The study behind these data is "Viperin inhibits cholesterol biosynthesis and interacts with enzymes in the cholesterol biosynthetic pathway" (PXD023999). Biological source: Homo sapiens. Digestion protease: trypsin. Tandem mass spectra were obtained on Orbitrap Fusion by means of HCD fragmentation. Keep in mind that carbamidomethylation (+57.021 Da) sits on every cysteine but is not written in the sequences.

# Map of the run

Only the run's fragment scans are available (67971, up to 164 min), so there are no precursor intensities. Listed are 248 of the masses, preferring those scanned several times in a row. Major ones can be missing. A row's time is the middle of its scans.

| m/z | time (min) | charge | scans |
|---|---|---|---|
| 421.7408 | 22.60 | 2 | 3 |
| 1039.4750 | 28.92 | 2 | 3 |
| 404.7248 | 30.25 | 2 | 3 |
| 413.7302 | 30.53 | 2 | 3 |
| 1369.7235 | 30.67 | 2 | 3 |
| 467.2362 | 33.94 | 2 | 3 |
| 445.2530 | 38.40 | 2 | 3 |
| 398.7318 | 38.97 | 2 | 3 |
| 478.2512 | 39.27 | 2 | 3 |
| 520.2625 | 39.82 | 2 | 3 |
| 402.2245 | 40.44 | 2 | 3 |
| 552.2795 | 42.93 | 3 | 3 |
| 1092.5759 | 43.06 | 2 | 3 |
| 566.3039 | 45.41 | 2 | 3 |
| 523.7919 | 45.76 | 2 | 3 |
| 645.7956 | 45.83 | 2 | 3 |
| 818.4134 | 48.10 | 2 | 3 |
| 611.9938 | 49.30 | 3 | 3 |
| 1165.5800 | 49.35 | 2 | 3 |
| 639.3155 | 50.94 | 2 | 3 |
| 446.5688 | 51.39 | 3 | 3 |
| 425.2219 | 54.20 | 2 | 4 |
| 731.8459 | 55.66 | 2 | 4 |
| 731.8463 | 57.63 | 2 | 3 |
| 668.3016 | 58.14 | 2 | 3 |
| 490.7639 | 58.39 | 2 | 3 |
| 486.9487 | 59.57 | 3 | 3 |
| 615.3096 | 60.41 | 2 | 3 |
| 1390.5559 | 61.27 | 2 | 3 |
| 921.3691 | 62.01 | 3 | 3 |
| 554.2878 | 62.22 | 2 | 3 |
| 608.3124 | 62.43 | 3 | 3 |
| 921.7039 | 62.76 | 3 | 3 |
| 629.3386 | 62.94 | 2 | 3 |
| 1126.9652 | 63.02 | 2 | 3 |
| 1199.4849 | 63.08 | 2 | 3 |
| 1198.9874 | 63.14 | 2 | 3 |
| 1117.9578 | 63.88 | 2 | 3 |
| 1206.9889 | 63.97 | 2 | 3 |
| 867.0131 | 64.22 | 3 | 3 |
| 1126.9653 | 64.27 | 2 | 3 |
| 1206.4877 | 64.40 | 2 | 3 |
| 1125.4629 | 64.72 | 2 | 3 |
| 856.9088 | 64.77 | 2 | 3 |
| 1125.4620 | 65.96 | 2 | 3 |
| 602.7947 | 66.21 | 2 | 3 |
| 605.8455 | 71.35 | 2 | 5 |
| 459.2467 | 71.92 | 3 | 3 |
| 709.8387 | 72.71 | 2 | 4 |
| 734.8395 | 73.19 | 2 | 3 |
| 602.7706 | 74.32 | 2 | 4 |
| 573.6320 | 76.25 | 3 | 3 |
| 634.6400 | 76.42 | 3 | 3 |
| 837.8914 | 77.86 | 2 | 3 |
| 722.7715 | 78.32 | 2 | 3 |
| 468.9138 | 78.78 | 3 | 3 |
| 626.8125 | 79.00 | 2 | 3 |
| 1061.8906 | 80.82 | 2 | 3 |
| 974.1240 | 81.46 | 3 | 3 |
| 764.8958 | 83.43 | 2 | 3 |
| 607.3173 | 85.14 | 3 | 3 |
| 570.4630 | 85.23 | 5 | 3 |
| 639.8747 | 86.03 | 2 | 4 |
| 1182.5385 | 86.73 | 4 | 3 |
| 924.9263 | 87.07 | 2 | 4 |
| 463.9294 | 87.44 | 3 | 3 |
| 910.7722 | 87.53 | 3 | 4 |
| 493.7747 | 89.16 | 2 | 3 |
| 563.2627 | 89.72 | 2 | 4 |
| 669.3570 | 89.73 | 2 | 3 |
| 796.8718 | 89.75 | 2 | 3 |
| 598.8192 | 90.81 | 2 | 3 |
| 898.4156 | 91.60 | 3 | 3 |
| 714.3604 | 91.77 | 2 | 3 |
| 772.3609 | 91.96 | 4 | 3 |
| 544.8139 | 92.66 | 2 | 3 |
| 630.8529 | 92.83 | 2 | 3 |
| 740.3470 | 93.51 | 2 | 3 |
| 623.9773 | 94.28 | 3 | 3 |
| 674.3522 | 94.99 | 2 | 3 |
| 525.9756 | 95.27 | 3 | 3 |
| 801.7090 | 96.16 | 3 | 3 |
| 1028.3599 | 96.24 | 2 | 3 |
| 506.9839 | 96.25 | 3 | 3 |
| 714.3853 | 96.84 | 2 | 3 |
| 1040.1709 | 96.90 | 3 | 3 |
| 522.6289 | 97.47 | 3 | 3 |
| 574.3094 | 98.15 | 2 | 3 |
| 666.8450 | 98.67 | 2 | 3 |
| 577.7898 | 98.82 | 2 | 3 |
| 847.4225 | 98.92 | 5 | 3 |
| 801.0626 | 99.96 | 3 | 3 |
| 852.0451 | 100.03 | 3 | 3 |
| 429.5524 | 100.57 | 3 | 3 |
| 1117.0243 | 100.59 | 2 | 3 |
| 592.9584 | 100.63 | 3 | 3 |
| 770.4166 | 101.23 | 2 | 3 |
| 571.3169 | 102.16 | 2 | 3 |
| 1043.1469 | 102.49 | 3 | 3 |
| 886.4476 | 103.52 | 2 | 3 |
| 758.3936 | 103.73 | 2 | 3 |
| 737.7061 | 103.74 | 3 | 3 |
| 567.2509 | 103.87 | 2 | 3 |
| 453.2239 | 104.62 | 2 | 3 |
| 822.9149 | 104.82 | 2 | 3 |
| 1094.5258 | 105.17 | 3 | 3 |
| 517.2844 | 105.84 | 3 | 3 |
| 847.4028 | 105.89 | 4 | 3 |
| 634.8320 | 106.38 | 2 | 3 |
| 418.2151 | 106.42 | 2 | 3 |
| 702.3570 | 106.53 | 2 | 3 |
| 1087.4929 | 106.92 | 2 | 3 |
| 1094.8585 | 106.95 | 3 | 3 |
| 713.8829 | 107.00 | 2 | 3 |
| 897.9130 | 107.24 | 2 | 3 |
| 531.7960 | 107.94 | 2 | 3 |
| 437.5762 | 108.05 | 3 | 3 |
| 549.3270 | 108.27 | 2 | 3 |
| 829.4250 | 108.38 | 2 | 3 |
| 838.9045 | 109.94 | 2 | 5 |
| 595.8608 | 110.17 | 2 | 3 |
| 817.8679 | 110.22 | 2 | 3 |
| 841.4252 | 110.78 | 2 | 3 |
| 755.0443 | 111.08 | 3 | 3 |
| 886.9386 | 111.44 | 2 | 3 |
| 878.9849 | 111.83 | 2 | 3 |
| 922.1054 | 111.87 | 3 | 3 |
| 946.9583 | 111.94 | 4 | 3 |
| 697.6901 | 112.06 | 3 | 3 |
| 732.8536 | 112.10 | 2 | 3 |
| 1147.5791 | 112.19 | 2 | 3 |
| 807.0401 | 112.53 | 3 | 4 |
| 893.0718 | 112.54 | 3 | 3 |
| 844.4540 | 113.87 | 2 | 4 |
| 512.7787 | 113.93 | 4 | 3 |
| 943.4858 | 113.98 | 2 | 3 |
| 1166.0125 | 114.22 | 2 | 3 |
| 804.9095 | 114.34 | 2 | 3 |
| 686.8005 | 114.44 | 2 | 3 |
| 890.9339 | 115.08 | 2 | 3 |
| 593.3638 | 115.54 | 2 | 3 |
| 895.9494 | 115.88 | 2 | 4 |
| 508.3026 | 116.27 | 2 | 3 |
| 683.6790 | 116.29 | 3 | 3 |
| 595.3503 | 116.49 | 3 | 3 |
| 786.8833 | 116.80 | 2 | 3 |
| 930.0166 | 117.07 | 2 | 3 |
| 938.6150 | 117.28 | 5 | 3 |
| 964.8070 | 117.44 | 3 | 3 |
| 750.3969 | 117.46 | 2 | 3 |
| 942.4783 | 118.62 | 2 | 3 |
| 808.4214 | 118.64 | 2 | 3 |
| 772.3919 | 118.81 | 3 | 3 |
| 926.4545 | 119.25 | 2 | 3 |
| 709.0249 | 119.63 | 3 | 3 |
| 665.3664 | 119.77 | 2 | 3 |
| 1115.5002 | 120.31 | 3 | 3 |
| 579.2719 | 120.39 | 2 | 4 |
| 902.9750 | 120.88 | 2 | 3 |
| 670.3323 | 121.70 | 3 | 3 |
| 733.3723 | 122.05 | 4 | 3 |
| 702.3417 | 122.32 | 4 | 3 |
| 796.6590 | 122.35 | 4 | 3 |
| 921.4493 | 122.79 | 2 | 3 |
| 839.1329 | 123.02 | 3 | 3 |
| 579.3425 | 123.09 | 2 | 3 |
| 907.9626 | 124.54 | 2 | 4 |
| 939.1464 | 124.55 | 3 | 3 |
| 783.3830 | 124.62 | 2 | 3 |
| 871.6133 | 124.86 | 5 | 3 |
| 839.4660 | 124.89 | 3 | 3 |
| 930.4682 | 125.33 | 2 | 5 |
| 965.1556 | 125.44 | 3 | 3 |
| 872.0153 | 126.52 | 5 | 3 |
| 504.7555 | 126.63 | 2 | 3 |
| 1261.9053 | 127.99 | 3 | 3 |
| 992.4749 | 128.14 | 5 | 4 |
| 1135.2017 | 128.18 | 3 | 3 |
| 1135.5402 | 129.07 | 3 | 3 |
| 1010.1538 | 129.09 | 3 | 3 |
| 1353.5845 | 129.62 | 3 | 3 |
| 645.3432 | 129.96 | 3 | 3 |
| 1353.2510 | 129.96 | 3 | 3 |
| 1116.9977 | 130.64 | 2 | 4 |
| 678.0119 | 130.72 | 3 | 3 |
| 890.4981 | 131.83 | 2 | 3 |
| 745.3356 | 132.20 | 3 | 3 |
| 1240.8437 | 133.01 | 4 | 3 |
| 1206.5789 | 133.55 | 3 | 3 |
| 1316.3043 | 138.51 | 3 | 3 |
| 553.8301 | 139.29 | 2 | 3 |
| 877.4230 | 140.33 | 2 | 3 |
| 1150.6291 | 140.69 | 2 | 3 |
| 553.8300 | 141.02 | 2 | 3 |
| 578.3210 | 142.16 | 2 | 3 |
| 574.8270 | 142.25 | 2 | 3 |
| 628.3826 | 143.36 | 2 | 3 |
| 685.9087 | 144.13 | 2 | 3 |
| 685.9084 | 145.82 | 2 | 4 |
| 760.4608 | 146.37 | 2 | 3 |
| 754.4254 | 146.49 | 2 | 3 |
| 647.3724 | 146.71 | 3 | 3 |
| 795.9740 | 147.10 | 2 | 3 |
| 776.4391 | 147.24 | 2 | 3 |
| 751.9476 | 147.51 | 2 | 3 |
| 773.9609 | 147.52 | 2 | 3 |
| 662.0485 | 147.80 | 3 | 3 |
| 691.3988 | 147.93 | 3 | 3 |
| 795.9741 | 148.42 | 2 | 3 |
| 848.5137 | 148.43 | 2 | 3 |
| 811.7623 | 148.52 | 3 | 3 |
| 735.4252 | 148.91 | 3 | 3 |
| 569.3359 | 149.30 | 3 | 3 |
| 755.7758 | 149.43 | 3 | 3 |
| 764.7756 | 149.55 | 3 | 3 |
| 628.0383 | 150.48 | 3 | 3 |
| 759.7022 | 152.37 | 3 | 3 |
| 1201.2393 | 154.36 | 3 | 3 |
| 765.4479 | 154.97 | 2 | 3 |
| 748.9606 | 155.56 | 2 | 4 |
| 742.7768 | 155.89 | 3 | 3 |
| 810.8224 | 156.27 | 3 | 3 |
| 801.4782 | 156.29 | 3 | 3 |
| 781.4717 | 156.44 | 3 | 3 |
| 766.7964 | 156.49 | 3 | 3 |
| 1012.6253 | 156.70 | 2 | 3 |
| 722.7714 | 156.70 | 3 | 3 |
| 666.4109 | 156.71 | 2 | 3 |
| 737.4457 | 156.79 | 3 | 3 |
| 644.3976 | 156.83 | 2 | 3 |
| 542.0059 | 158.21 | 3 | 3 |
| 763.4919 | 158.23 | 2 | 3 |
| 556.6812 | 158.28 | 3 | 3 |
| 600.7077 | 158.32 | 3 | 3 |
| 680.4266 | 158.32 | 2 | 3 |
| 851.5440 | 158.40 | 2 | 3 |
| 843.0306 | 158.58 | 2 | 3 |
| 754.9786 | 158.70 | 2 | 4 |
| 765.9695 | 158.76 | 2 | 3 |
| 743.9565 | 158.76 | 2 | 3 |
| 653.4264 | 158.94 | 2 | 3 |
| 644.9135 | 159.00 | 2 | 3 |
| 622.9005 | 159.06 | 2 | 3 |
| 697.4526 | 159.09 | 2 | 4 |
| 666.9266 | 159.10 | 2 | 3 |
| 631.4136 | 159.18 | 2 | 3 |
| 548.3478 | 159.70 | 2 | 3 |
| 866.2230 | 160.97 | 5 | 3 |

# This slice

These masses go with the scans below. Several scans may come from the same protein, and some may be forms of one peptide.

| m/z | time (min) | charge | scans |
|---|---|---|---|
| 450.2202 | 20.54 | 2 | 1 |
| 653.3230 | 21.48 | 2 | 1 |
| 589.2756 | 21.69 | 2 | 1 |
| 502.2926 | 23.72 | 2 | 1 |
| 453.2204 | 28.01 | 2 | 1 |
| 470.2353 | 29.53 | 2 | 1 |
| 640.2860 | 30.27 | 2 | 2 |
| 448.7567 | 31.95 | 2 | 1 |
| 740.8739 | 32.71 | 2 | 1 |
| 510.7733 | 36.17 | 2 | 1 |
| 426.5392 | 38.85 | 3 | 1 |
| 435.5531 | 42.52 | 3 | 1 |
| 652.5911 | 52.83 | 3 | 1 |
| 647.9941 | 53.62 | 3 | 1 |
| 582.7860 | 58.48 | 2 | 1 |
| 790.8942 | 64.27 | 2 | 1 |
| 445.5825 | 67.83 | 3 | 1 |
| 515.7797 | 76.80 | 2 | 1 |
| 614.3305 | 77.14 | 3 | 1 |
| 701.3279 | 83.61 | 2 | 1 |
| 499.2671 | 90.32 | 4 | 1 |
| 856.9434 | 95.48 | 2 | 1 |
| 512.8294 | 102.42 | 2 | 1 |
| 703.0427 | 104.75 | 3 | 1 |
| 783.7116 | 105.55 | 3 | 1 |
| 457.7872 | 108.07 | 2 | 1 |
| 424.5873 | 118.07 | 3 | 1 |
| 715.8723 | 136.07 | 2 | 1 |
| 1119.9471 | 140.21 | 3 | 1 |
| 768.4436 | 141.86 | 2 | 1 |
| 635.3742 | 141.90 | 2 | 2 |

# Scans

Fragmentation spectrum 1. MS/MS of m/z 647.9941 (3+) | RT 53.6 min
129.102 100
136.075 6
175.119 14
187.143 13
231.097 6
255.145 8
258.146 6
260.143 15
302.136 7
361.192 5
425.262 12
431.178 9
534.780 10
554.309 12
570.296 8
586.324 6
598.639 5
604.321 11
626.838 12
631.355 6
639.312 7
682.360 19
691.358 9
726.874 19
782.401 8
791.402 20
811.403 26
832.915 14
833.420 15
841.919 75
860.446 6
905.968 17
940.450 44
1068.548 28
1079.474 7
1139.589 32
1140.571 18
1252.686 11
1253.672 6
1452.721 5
Proposed sequence: MKTEAELAKEEQEHLR
Confidence: 99%
Source protein: Nucleolar protein 14 (NOP14, P78316)
Marked peaks: y1 at 175.119, int. TE at 231.097, int. KE at 258.146, b2 at 260.143, int. TEA at 302.136, b3 at 361.192, y3 at 425.262, int. TEAE at 431.178, y8²⁺ at 534.780, y4 at 554.309, y9²⁺ at 570.296, y10²⁺ at 626.838, y5 at 682.360, y11²⁺ at 691.358, y12²⁺ at 726.874, y13-H2O²⁺ at 782.401, y13²⁺ at 791.402, y6 at 811.403, y14-H2O²⁺ at 832.915, y14-NH3²⁺ at 833.420, y14²⁺ at 841.919, y15²⁺ at 905.968, y7 at 940.450, y8 at 1068.548, y9 at 1139.589, y10 at 1252.686, y12 at 1452.721

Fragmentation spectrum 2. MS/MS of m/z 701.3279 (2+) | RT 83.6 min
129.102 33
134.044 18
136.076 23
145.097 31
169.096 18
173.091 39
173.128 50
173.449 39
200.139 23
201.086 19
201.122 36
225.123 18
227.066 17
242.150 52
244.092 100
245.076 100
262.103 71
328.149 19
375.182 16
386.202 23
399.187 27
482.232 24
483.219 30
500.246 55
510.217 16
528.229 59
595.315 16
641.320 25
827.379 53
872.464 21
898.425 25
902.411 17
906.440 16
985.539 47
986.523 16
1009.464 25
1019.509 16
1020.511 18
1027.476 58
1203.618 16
Proposed sequence: SLGQNPTEAELQD
Confidence: 99%
Source protein: Calmodulin-1 (CALM1, P0DP23)
Marked peaks: y1 at 134.044, int. EA-CO at 173.091, a2 at 173.128, int. EA at 201.086, b2 at 201.122, int. LQ at 242.150, y2-H2O at 244.092, y2-NH3 at 245.076, y2 at 262.103, int. PTE at 328.149, y3 at 375.182, b4 at 386.202, int. PTEA at 399.187, b5-H2O at 482.232, b5-NH3 at 483.219, b5 at 500.246, int. PTEAE at 528.229, b8 at 827.379, b9 at 898.425, y8 at 902.411, b10-H2O at 1009.464, b10 at 1027.476

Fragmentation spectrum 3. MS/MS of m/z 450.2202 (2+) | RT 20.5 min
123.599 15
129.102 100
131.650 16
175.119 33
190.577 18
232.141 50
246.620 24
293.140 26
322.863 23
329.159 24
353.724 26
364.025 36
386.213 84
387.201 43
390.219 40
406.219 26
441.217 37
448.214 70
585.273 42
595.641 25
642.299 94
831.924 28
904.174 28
Proposed sequence: EKGHSEGR
Confidence: 99%
Source protein: BRCA1-A complex subunit RAP80 (UIMC1, Q96RL1)
Marked peaks: y1 at 175.119, y2 at 232.141, y5²⁺ at 293.140, precursor-H2O²⁺ at 441.217, y4 at 448.214, y5 at 585.273, y6 at 642.299

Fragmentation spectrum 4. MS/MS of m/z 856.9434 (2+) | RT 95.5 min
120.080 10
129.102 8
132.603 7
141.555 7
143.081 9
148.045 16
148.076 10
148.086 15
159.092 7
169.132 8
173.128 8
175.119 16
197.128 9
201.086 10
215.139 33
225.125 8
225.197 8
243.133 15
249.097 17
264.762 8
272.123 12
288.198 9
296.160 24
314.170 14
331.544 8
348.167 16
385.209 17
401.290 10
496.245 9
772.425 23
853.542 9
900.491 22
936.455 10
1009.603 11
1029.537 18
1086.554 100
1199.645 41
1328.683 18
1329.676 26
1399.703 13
Proposed sequence: EIAAELGEQNQELIR
Confidence: 99%
Source protein: Nucleolar protein 9 (NOP9, Q86U38)
Marked peaks: int. AA at 143.081, y1 at 175.119, int. AE at 201.086, a2 at 215.139, b2-H2O at 225.125, b2 at 243.133, int. AAE at 272.123, y2 at 288.198, b3-H2O at 296.160, b3 at 314.170, b4 at 385.209, y3 at 401.290, b5-H2O at 496.245, y6 at 772.425, y7 at 900.491, y8 at 1029.537, y9 at 1086.554, y10 at 1199.645, y11 at 1328.683, y11 13C at 1329.676, y12 at 1399.703

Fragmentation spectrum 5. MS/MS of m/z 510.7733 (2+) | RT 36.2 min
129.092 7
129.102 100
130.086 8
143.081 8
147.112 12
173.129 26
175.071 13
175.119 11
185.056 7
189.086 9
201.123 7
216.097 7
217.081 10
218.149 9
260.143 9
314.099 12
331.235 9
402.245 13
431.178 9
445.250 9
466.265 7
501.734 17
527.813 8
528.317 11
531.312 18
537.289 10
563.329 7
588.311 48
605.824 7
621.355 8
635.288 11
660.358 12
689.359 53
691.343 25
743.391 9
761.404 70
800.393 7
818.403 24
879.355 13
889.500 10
Proposed sequence: MKTEAELAK
Confidence: 99%
Source protein: Nucleolar protein 14 (NOP14, P78316)
Marked peaks: y1-H2O at 129.102, y1-NH3 at 130.086, y1 at 147.112, y2-NH3 at 201.123, y2 at 218.149, b2 at 260.143, y3 at 331.235, int. TEAE at 431.178, y8²⁺ at 445.250, y5 at 531.312, y6 at 660.358, y7-H2O at 743.391, y7 at 761.404, y8 at 889.500
Likely interfering peptide: DSETGENIR [z=2] - y1 at 175.119, y3 at 402.245, y5 at 588.311, y6 at 689.359, y7 at 818.403

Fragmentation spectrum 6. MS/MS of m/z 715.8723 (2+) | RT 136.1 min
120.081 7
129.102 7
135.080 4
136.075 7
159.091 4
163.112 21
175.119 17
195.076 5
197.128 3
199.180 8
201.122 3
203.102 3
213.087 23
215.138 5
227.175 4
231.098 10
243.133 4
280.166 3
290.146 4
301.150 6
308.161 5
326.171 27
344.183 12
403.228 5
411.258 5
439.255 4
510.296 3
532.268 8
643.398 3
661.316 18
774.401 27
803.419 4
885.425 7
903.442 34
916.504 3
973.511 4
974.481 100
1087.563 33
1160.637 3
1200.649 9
Proposed sequence: ETLIAEIEELDR
Confidence: 99%
Source protein: Thyroid receptor-interacting protein 11 (TRIP11, Q15643)
Marked peaks: y1 at 175.119, int. TL-H2O at 197.128, int. LI-CO at 199.180, a2 at 203.102, b2-H2O at 213.087, int. TL at 215.138, int. LI at 227.175, b2 at 231.098, int. EI at 243.133, y2 at 290.146, b3-H2O at 326.171, b3 at 344.183, y3 at 403.228, b4-H2O at 439.255, b5-H2O at 510.296, y4 at 532.268, y5 at 661.316, y6 at 774.401, y7-H2O at 885.425, y7 at 903.442, y8 at 974.481, y9 at 1087.563, y10 at 1200.649

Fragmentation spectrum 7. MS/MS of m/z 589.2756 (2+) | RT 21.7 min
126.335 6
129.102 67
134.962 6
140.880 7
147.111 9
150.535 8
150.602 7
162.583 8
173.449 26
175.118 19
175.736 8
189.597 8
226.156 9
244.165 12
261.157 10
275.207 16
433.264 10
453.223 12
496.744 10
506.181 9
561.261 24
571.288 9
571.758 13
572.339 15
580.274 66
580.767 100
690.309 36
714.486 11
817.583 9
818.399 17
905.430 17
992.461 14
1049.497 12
Proposed sequence: QGSSKEEQER
Confidence: 99%
Source protein: Nucleolar protein 14 (NOP14, P78316)
Marked peaks: y1 at 175.118, y7²⁺ at 453.223, y4 at 561.261, precursor-H2O²⁺ at 580.274, precursor-NH3²⁺ at 580.767, y5 at 690.309, y6 at 818.399, y7 at 905.430, y8 at 992.461, y9 at 1049.497

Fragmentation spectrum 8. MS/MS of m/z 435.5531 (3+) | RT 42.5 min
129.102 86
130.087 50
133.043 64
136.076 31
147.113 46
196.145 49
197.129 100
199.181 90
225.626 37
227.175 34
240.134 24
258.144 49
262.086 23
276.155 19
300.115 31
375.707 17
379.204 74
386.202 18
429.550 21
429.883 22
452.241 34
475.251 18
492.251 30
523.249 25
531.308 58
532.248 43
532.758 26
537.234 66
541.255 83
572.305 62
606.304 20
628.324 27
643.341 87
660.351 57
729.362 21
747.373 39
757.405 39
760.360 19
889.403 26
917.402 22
Proposed sequence: QLCRPLTCEK
Confidence: 99%
Source protein: Nucleolar protein 14 (NOP14, P78316)
Marked peaks: y1-H2O at 129.102, y1-NH3 at 130.087, imm C(cam) at 133.043, y1 at 147.113, y2-H2O at 258.144, y2 at 276.155, b6-H2O²⁺ at 375.707, precursor-H2O³⁺ at 429.550, precursor-NH3³⁺ at 429.883, y7²⁺ at 452.241, y8-H2O²⁺ at 523.249, y8²⁺ at 532.248, y4 at 537.234, b4-NH3 at 541.255, y6-H2O at 729.362, y6 at 747.373

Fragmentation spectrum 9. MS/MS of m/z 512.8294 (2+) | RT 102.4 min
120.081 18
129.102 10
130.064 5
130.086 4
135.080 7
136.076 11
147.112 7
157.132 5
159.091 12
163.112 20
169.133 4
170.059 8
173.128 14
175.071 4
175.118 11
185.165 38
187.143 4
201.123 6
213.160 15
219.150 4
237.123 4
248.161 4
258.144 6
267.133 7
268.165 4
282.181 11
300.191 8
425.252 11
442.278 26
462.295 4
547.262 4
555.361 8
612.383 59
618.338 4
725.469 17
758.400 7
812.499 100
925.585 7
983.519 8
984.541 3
Proposed sequence: VLSIGLPVAR
Confidence: 99%
Source protein: Protein MON2 homolog (MON2, Q7Z3U7)
Marked peaks: int. LS-CO at 173.128, y1 at 175.118, a2 at 185.165, int. LS at 201.123, b2 at 213.160, int. SIG at 258.144, int. GLP at 268.165, b3-H2O at 282.181, b3 at 300.191, y4-NH3 at 425.252, y4 at 442.278, y5 at 555.361, y6 at 612.383, y7 at 725.469, y8 at 812.499, y9 at 925.585

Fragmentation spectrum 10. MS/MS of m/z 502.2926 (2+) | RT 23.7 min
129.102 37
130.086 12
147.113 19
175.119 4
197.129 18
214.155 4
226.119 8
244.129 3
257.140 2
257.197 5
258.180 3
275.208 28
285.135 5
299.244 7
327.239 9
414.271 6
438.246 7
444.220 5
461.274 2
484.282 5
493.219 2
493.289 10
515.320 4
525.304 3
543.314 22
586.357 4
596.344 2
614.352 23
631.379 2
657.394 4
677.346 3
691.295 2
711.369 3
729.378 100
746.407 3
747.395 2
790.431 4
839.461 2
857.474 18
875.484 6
Proposed sequence: KEQELTKK
Confidence: 30%
Source protein: Golgin subfamily A member 4 (GOLGA4, Q13439), if the peptide is right
Marked peaks: y1-H2O at 129.102, y1-NH3 at 130.086, y1 at 147.113, y2-H2O at 257.197, y2-NH3 at 258.180, y2 at 275.208, y7²⁺ at 438.246, precursor-H2O²⁺ at 493.289, b6-H2O at 711.369, b6 at 729.378, b7-H2O at 839.461, b7 at 857.474, y7 at 875.484

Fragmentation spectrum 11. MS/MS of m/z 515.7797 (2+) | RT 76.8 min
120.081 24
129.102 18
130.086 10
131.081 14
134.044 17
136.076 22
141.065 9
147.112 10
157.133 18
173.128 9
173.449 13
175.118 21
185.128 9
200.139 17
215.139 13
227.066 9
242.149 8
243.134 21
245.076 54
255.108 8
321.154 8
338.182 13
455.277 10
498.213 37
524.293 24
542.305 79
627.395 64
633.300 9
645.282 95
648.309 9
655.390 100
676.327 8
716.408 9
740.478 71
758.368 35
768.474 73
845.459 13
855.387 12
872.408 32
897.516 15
Proposed sequence: RALNSILED
Confidence: 99%
Source protein: Nucleolar protein 9 (NOP9, Q86U38)
Marked peaks: y1 at 134.044, y2-H2O at 245.076, b4 at 455.277, b5-H2O at 524.293, b5 at 542.305, a6 at 627.395, b6 at 655.390, a7 at 740.478, b7 at 768.474, b8 at 897.516

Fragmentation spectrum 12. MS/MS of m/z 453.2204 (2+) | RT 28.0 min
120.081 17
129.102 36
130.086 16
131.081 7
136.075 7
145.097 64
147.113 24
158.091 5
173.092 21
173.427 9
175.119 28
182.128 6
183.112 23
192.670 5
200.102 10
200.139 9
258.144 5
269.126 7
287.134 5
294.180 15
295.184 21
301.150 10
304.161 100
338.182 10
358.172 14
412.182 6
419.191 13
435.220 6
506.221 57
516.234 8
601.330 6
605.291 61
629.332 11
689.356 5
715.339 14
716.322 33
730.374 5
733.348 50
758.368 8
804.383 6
Proposed sequence: TAQVSDER
Confidence: 99%
Source protein: Replication factor C subunit 1 (RFC1, P35251)
Marked peaks: a2 at 145.097, y1-NH3 at 158.091, b2 at 173.092, y1 at 175.119, int. AQ at 200.102, y2-NH3 at 287.134, b3 at 301.150, y2 at 304.161, y6-H2O²⁺ at 358.172, y3 at 419.191, y4 at 506.221, y5 at 605.291, y6-H2O at 715.339, y6-NH3 at 716.322, y6 at 733.348, y7 at 804.383

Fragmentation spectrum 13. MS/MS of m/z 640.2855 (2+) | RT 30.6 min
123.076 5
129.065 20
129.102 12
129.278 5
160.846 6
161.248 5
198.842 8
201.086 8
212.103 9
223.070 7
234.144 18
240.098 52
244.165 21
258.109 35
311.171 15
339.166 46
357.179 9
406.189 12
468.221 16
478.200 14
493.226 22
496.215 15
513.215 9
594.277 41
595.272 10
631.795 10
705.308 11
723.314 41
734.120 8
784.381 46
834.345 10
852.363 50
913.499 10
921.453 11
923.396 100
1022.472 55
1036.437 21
Proposed sequence: EQVAEETSGDSK
Confidence: 99%
Source protein: Replication factor C subunit 1 (RFC1, P35251)
Marked peaks: y1-H2O at 129.102, int. AE at 201.086, y2 at 234.144, b2-H2O at 240.098, b2 at 258.109, b3-H2O at 339.166, b3 at 357.179, y4 at 406.189, y5 at 493.226, y6 at 594.277, y7-H2O at 705.308, y7 at 723.314, y8-H2O at 834.345, y8 at 852.363, y9 at 923.396, y10 at 1022.472

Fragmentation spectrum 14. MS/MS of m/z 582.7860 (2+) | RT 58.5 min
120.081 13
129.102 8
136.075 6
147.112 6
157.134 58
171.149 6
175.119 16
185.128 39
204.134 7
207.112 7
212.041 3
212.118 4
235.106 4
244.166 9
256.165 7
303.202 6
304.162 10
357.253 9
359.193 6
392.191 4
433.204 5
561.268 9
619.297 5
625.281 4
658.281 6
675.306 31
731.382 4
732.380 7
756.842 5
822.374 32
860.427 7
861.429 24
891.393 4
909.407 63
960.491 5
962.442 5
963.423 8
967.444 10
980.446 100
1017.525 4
Proposed sequence: ALASFNQEER
Confidence: 99%
Source protein: NF-kappa-B-activating protein (NKAP, Q8N5F7) (or a close relative)
Marked peaks: imm F at 120.081, a2 at 157.134, y1 at 175.119, b2 at 185.128, int. SF-CO at 207.112, int. SF at 235.106, b3 at 256.165, y2 at 304.162, y3 at 433.204, y4 at 561.268, y5-NH3 at 658.281, y5 at 675.306, y6 at 822.374, y7-H2O at 891.393, y7 at 909.407, y8-H2O at 962.442, y8-NH3 at 963.423, y8 at 980.446

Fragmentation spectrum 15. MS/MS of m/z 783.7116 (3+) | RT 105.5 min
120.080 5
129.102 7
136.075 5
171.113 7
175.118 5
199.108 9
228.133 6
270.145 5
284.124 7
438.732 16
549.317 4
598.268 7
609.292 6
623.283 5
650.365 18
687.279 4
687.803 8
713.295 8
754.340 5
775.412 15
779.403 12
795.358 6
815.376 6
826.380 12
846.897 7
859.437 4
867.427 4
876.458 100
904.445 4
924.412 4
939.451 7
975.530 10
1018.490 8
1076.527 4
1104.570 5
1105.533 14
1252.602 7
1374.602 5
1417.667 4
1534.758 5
Proposed sequence: TPAQECKPADFEVPETFLNR
Confidence: 99%
Source protein: Nucleolar protein 9 (NOP9, Q86U38)
Marked peaks: imm F at 120.080, a2 at 171.113, y1 at 175.118, b2 at 199.108, int. LN at 228.133, b3 at 270.145, int. PAD at 284.124, y7²⁺ at 438.732, y4 at 549.317, b11²⁺ at 623.283, y5 at 650.365, b6 at 687.279, b12²⁺ at 687.803, y6 at 779.403, b7 at 815.376, y7-NH3 at 859.437, y7 at 876.458, y8 at 975.530, y9 at 1104.570, b12 at 1374.602, y13 at 1534.758

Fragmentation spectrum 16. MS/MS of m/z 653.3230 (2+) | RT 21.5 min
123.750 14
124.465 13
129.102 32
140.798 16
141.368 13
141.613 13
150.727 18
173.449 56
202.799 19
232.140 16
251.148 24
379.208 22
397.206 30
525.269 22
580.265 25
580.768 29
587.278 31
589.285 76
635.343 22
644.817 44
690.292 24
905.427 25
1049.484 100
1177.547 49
Compared with scan 7, the neutral mass is about 128.09 Da heavier. Recurring here: that scan's y5, y7 and y9.
Proposed sequence: KQGSSKEEQER
Confidence: 90%
Source protein: Nucleolar protein 14 (NOP14, P78316)
Marked peaks: y10-H2O²⁺ at 580.265, y10-NH3²⁺ at 580.768, y10²⁺ at 589.285, precursor-NH3²⁺ at 644.817, y5 at 690.292, y7 at 905.427, y9 at 1049.484, y10 at 1177.547

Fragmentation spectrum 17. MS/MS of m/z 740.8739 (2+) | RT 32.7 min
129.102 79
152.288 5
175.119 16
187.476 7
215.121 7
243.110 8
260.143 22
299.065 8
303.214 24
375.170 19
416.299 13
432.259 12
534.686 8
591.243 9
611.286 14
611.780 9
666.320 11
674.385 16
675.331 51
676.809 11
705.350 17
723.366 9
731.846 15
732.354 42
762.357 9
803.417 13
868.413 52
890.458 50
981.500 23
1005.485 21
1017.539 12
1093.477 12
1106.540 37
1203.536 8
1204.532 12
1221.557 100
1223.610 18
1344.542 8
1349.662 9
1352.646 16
Proposed sequence: KENQIYSADEKR
Confidence: 99%
Source protein: NF-kappa-B-activating protein (NKAP, Q8N5F7) (or a close relative)
Marked peaks: y1 at 175.119, y2 at 303.214, y3 at 432.259, y6 at 705.350, precursor-NH3²⁺ at 732.354, y7 at 868.413, y8 at 981.500, y10 at 1223.610, y11 at 1352.646

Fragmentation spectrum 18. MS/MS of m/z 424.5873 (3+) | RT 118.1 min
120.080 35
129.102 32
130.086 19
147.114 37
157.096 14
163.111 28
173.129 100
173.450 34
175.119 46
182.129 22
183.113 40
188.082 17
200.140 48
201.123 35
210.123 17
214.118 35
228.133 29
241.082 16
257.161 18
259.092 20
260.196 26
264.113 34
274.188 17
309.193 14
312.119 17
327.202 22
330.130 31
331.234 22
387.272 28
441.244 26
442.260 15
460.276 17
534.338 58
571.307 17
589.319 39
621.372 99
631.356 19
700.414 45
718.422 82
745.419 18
Proposed sequence: QVVNIPSFIVR
Confidence: 99%
Source protein: Small ribosomal subunit protein uS4 (RPS9, P46781)
Marked peaks: imm F at 120.080, y1 at 175.119, a2 at 200.140, b2-H2O at 210.123, int. VN at 214.118, b2 at 228.133, y2-NH3 at 257.161, y2 at 274.188, b3-H2O at 309.193, b3 at 327.202, y3 at 387.272, b4 at 441.244, y4 at 534.338, y5 at 621.372, y6-H2O at 700.414, y6 at 718.422

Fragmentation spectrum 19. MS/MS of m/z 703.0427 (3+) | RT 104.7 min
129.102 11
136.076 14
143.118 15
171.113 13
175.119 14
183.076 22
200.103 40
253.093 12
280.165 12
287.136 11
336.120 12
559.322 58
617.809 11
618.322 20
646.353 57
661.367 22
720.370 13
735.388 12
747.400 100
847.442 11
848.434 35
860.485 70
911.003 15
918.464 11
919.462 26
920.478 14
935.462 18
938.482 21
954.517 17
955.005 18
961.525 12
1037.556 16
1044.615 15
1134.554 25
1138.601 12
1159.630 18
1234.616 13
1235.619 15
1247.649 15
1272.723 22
Proposed sequence: AQSPAGSHVLDAILTSPSVTR
Confidence: 99%
Source protein: Nucleolar protein 9 (NOP9, Q86U38)
Marked peaks: y1 at 175.119, b2-NH3 at 183.076, b2 at 200.103, y5²⁺ at 280.165, b3 at 287.136, y5 at 559.322, y6 at 646.353, y7 at 747.400, y8 at 860.485, y18²⁺ at 911.003, y19²⁺ at 954.517, y10 at 1044.615, b12 at 1134.554, y11 at 1159.630, b13 at 1247.649, y12 at 1272.723

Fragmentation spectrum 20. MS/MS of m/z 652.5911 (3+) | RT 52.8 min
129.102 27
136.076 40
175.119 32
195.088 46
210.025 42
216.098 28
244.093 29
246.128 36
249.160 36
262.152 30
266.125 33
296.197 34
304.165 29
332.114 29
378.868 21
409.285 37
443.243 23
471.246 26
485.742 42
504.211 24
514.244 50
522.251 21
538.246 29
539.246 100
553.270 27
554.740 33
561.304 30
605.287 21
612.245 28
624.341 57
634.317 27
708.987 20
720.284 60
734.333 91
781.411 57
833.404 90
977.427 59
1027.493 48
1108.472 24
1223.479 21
Proposed sequence: NECISEDMGDEDKEER
Confidence: 99%
Source protein: BRCA1-A complex subunit RAP80 (UIMC1, Q96RL1)
Marked peaks: y1 at 175.119, a2 at 216.098, b2 at 244.093, y2 at 304.165, y9²⁺ at 554.740, y4 at 561.304, y10²⁺ at 612.245, y12²⁺ at 720.284, y8 at 977.427, y9 at 1108.472, y10 at 1223.479

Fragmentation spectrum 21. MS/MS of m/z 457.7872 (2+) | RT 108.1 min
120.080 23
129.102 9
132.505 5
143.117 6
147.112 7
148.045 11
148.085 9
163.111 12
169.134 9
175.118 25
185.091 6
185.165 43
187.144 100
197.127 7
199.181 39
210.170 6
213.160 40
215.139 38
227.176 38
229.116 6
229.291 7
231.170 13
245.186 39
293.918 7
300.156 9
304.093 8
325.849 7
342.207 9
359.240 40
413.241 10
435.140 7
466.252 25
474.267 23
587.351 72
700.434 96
Proposed sequence: TLILDALR
Confidence: 98%
Source protein: Transcription factor HES-4 (HES4, Q9HCC6)
Marked peaks: y1 at 175.118, a2 at 187.144, b2-H2O at 197.127, int. LI-CO at 199.181, b2 at 215.139, int. LI at 227.176, int. LDA at 300.156, y6-NH3²⁺ at 342.207, y3 at 359.240, int. ILDA at 413.241, y4 at 474.267, y5 at 587.351, y6 at 700.434

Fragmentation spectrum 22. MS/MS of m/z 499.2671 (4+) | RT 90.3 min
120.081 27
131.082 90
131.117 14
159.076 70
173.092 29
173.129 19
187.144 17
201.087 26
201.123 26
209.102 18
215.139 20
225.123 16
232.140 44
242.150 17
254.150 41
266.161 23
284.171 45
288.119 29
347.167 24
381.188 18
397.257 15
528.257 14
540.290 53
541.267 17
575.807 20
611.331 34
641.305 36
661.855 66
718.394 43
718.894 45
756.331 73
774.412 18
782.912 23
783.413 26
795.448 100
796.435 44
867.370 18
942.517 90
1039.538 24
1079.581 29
Proposed sequence: GTLSAELTAAHFGGGGGLLHK
Confidence: 99%
Source protein: Nucleolar protein 14 (NOP14, P78316)
Marked peaks: imm F at 120.081, a2 at 131.082, b2 at 159.076, int. TA at 173.092, int. LS-CO at 173.129, int. TL-CO at 187.144, int. AE at 201.087, int. LS at 201.123, int. AH at 209.102, int. TL at 215.139, b3-H2O at 254.150, y2-H2O at 266.161, y2 at 284.171, int. SAE at 288.119, int. TAAH at 381.188, y3 at 397.257, y11²⁺ at 540.290, b6-H2O at 541.267, y12²⁺ at 575.807, y13²⁺ at 611.331, y14²⁺ at 661.855, y15²⁺ at 718.394, y15²⁺ 13C at 718.894, y16²⁺ at 782.912, y16²⁺ 13C at 783.413, y9 at 795.448, y10 at 942.517, y11 at 1079.581

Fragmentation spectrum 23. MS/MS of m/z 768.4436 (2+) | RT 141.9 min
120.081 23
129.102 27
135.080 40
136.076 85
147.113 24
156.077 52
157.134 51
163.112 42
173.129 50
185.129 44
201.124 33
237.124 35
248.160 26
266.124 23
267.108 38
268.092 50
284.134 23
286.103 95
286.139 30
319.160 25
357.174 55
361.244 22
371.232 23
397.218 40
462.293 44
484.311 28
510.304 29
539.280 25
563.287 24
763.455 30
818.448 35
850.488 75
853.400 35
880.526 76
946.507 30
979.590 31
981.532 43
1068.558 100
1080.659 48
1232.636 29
Proposed sequence: ALGDVTVLGSLLLQH
Confidence: 99%
Source protein: Nucleolar protein 9 (NOP9, Q86U38)
Marked peaks: y1 at 156.077, a2 at 157.134, b2 at 185.129, y2-H2O at 266.124, y2-NH3 at 267.108, y2 at 284.134, int. LGD at 286.139, b4 at 357.174, y3 at 397.218, y4 at 510.304, b6-H2O at 539.280, y8 at 880.526, y9 at 979.590, y10 at 1080.659

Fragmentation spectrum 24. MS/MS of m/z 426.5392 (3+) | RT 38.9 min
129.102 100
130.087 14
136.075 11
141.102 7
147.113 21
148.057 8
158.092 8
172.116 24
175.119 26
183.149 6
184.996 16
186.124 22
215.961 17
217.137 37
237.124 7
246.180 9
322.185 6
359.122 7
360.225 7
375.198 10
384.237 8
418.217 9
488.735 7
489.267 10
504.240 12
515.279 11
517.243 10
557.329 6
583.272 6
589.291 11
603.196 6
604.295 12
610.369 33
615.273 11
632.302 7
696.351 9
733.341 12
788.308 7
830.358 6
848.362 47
Proposed sequence: MLGKDEDENVK
Confidence: 99%
Source protein: Nucleolar protein 14 (NOP14, P78316)
Marked peaks: y1-H2O at 129.102, y1-NH3 at 130.087, y1 at 147.113, a2 at 217.137, y2 at 246.180, int. DEN at 359.122, y3 at 360.225, y8²⁺ at 488.735, y4 at 489.267, y9²⁺ at 517.243, y5 at 604.295, y6 at 733.341, y7-H2O at 830.358, y7 at 848.362

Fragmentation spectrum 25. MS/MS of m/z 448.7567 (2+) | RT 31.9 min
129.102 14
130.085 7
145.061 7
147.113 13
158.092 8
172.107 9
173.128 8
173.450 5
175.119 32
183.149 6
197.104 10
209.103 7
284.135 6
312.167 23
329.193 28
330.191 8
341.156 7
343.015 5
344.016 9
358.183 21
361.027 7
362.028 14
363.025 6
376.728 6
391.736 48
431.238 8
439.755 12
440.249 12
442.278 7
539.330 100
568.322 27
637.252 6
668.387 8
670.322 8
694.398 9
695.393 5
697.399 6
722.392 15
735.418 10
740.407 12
Proposed sequence: GSGRPLPGR
Confidence: 99%
Source protein: Nucleolar protein 9 (NOP9, Q86U38)
Marked peaks: b2 at 145.061, y1-NH3 at 158.092, y1 at 175.119, y3-NH3 at 312.167, y3 at 329.193, b4-NH3 at 341.156, b4 at 358.183, y7²⁺ at 376.728, precursor-H2O²⁺ at 439.755, y4 at 442.278, y5 at 539.330, b6 at 568.322, a8 at 694.398, b8 at 722.392

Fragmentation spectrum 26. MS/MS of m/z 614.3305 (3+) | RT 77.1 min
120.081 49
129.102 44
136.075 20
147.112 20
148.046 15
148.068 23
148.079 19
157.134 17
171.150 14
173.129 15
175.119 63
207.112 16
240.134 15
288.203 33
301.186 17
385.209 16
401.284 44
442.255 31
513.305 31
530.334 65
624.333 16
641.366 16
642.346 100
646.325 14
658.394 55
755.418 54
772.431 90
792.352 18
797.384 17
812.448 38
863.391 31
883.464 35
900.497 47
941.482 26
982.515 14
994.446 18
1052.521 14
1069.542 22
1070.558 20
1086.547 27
Compared with scan 4, this peptide measures about 128.10 Da heavier. Recurring here: scan 4's y1, y2, y3, y6, y7 and y9. Moved by the same mass: that scan's b4 to 513.305 (b5 here).
Proposed sequence: KEIAAELGEQNQELIR
Confidence: 99%
Source protein: Nucleolar protein 9 (NOP9, Q86U38)
Marked peaks: y1 at 175.119, b2-H2O at 240.134, y2 at 288.203, int. EIAA at 385.209, y3 at 401.284, b5 at 513.305, y4 at 530.334, b6-H2O at 624.333, y5-NH3 at 641.366, b6 at 642.346, y5 at 658.394, b7 at 755.418, y6 at 772.431, b8 at 812.448, y7-NH3 at 883.464, y7 at 900.497, b9 at 941.482, b10-NH3 at 1052.521, b10 at 1069.542, y9 at 1086.547

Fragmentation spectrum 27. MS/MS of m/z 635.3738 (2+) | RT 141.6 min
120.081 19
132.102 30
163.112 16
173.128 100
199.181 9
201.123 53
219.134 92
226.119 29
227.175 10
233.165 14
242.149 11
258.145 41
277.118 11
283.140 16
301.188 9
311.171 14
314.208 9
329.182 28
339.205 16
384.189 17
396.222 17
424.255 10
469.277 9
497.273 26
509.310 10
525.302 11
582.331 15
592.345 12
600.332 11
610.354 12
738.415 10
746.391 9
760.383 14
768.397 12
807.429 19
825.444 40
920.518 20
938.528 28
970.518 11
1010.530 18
Proposed sequence: SLGALTGPQLLSL
Confidence: 99%
Source protein: Nucleolar protein 9 (NOP9, Q86U38)
Marked peaks: y1 at 132.102, a2 at 173.128, int. LL-CO at 199.181, b2 at 201.123, y2 at 219.134, int. PQ at 226.119, int. LL at 227.175, int. QL at 242.149, b3 at 258.145, int. GPQ at 283.140, a4 at 301.188, b4-H2O at 311.171, y3-H2O at 314.208, b4 at 329.182, int. PQL at 339.205, int. TGPQ at 384.189, int. GPQL at 396.222, b5-H2O at 424.255, b6-H2O at 525.302, b7 at 600.332, b9-H2O at 807.429, b9 at 825.444, b10-H2O at 920.518, b10 at 938.528

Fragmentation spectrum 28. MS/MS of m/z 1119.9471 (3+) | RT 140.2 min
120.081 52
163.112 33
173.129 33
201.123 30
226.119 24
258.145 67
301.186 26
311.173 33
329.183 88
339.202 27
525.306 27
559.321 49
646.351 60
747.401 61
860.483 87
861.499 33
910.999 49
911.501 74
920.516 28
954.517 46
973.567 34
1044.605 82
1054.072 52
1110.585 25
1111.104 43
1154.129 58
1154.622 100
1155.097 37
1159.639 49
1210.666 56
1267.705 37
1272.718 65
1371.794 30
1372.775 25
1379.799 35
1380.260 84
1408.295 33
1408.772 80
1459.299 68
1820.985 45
Against scan 19, the neutral mass is about 1250.71 Da heavier. Recurring here: that scan's y6, y7, y8, y10, y11, y12, y18²⁺ and y19²⁺.
Proposed sequence: SLGALTGPQLLSLAQSPAGSHVLDAILTSPSVTR
Confidence: 99%
Source protein: Nucleolar protein 9 (NOP9, Q86U38)
Marked peaks: a2 at 173.129, b2 at 201.123, int. PQ at 226.119, b3 at 258.145, a4 at 301.186, b4-H2O at 311.173, b4 at 329.183, int. PQL at 339.202, b6-H2O at 525.306, y5 at 559.321, y6 at 646.351, y7 at 747.401, y8 at 860.483, y18²⁺ at 910.999, y18²⁺ 13C at 911.501, b10-H2O at 920.516, y19²⁺ at 954.517, y9 at 973.567, y10 at 1044.605, y21²⁺ at 1054.072, y23²⁺ at 1154.129, y23²⁺ 13C at 1154.622, y11 at 1159.639, y24²⁺ at 1210.666, y12 at 1272.718, y13 at 1371.794, y18 at 1820.985

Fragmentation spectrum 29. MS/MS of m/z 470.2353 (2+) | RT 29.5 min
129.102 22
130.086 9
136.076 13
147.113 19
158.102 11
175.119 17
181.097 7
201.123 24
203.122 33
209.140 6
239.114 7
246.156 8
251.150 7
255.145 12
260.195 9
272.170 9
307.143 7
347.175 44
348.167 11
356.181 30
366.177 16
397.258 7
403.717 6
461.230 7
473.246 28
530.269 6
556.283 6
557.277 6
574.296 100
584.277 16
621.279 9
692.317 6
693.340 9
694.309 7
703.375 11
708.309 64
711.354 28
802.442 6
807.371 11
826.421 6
Proposed sequence: DLHTNSPR
Confidence: 99%
Source protein: Phosphatidylserine decarboxylase proenzyme, mitochondrial (PISD, Q9UG56)
Marked peaks: y1 at 175.119, a2 at 201.123, int. HT at 239.114, int. LH at 251.150, y2-NH3 at 255.145, y2 at 272.170, y6-H2O²⁺ at 347.175, b3-H2O at 348.167, y6²⁺ at 356.181, b3 at 366.177, y7-H2O²⁺ at 403.717, precursor-H2O²⁺ at 461.230, y4 at 473.246, y5-H2O at 556.283, y5 at 574.296, y6-H2O at 693.340, y6 at 711.354

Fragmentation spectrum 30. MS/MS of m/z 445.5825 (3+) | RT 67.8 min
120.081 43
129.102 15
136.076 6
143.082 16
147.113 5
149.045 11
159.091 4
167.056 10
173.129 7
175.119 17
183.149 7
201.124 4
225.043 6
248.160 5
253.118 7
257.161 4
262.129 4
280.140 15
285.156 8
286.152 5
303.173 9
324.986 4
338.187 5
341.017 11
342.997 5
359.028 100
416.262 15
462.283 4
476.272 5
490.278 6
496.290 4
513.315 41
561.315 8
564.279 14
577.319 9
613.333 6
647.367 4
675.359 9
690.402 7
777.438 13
Proposed sequence: AAHPIANFPLQR
Confidence: 99%
Source protein: Nucleolar protein 9 (NOP9, Q86U38)
Marked peaks: imm F at 120.081, b2 at 143.082, y1 at 175.119, y4²⁺ at 257.161, b3-H2O at 262.129, b3 at 280.140, y2-NH3 at 286.152, b7²⁺ at 338.187, y3 at 416.262, a5 at 462.283, b5 at 490.278, y4-NH3 at 496.290, y4 at 513.315, b6 at 561.315, a7 at 647.367, b7 at 675.359

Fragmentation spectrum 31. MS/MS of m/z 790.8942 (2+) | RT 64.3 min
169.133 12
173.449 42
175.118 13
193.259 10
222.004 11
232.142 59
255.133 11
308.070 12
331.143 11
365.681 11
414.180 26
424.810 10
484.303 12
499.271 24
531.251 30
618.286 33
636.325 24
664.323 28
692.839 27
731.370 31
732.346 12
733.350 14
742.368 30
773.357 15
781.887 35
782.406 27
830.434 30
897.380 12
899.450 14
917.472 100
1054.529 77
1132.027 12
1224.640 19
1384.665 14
Proposed sequence: PVCGLHSVISPSDGR
Confidence: 99%
Source protein: Phosphatidylserine decarboxylase proenzyme, mitochondrial (PISD, Q9UG56)
Marked peaks: a2 at 169.133, y1 at 175.118, y2 at 232.142, int. CGL at 331.143, b4 at 414.180, y5 at 531.251, y6 at 618.286, a6 at 636.325, b6 at 664.323, y13²⁺ at 692.839, y7 at 731.370, b7-H2O at 733.350, y14²⁺ at 742.368, precursor-H2O²⁺ at 781.887, y8 at 830.434, y9-H2O at 899.450, y9 at 917.472, y10 at 1054.529, y12 at 1224.640, y13 at 1384.665

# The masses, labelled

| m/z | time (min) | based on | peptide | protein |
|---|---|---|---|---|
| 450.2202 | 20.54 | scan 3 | EKGHSEGR | UIMC1 |
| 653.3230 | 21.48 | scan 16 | KQGSSKEEQER | NOP14 |
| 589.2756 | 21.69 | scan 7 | QGSSKEEQER | NOP14 |
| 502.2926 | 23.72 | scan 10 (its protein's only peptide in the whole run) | KEQELTKK (only a guess) | GOLGA4, if the peptide is right (rests on one peptide) |
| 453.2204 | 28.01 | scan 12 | TAQVSDER | RFC1 |
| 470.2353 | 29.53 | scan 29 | DLHTNSPR | PISD |
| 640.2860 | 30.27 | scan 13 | EQVAEETSGDSK | RFC1 |
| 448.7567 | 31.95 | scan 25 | GSGRPLPGR | NOP9 |
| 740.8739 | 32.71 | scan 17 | KENQIYSADEKR | NKAP (or a close relative) |
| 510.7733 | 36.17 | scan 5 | MKTEAELAK | NOP14 |
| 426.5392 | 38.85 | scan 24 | MLGKDEDENVK | NOP14 |
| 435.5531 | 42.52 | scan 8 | QLCRPLTCEK | NOP14 |
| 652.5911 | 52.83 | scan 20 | NECISEDMGDEDKEER | UIMC1 |
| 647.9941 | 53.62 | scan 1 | MKTEAELAKEEQEHLR | NOP14 |
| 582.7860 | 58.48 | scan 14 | ALASFNQEER | NKAP (or a close relative) |
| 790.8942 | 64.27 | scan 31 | PVCGLHSVISPSDGR | PISD |
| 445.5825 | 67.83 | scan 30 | AAHPIANFPLQR | NOP9 |
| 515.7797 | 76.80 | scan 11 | RALNSILED | NOP9 |
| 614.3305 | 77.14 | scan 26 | KEIAAELGEQNQELIR | NOP9 |
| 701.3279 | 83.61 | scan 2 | SLGQNPTEAELQD | CALM1 |
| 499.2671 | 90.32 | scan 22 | GTLSAELTAAHFGGGGGLLHK | NOP14 |
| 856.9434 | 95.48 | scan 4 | EIAAELGEQNQELIR | NOP9 |
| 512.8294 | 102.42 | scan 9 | VLSIGLPVAR | MON2 |
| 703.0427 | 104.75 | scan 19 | AQSPAGSHVLDAILTSPSVTR | NOP9 |
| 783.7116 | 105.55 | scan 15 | TPAQECKPADFEVPETFLNR | NOP9 |
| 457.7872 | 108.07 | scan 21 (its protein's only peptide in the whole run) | TLILDALR | HES4 (rests on one peptide) |
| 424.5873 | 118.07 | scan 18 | QVVNIPSFIVR | RPS9 |
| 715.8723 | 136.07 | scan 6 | ETLIAEIEELDR | TRIP11 |
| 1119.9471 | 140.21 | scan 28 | SLGALTGPQLLSLAQSPAGSHVLDAILTSPSVTR | NOP9 |
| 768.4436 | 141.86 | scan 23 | ALGDVTVLGSLLLQH | NOP9 |
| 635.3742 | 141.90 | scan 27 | SLGALTGPQLLSL | NOP9 |

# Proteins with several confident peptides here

- Scans 1, 5, 7, 8, 16, 22 and 24: 7 peptides of Nucleolar protein 14 (NOP14, P78316). These scans cover residues 154-174, 272-287, 297-307, 748-757 and 779-789 of its 857 residues.
- Scans 3 and 20: 2 peptides of BRCA1-A complex subunit RAP80 (UIMC1, Q96RL1). These scans cover residues 346-361 and 617-624 of its 719 residues.
- Scans 4, 11, 15, 19, 23, 25, 26, 27, 28 and 30: 10 peptides of Nucleolar protein 9 (NOP9, Q86U38). These scans cover residues 27-35, 237-256, 360-371, 478-492, 505-538, 578-593 and 628-636 of its 636 residues.
- Scans 12 and 13: 2 peptides of Replication factor C subunit 1 (RFC1, P35251). These scans cover residues 272-279 and 557-568 of its 1148 residues.
- Scans 14 and 17: 2 peptides of NF-kappa-B-activating protein (NKAP, Q8N5F7). These scans cover residues 369-390 of its 415 residues. Each could also come from a close relative.
- Scans 29 and 31: 2 peptides of Phosphatidylserine decarboxylase proenzyme, mitochondrial (PISD, Q9UG56). These scans cover residues 179-193 and 336-343 of its 409 residues.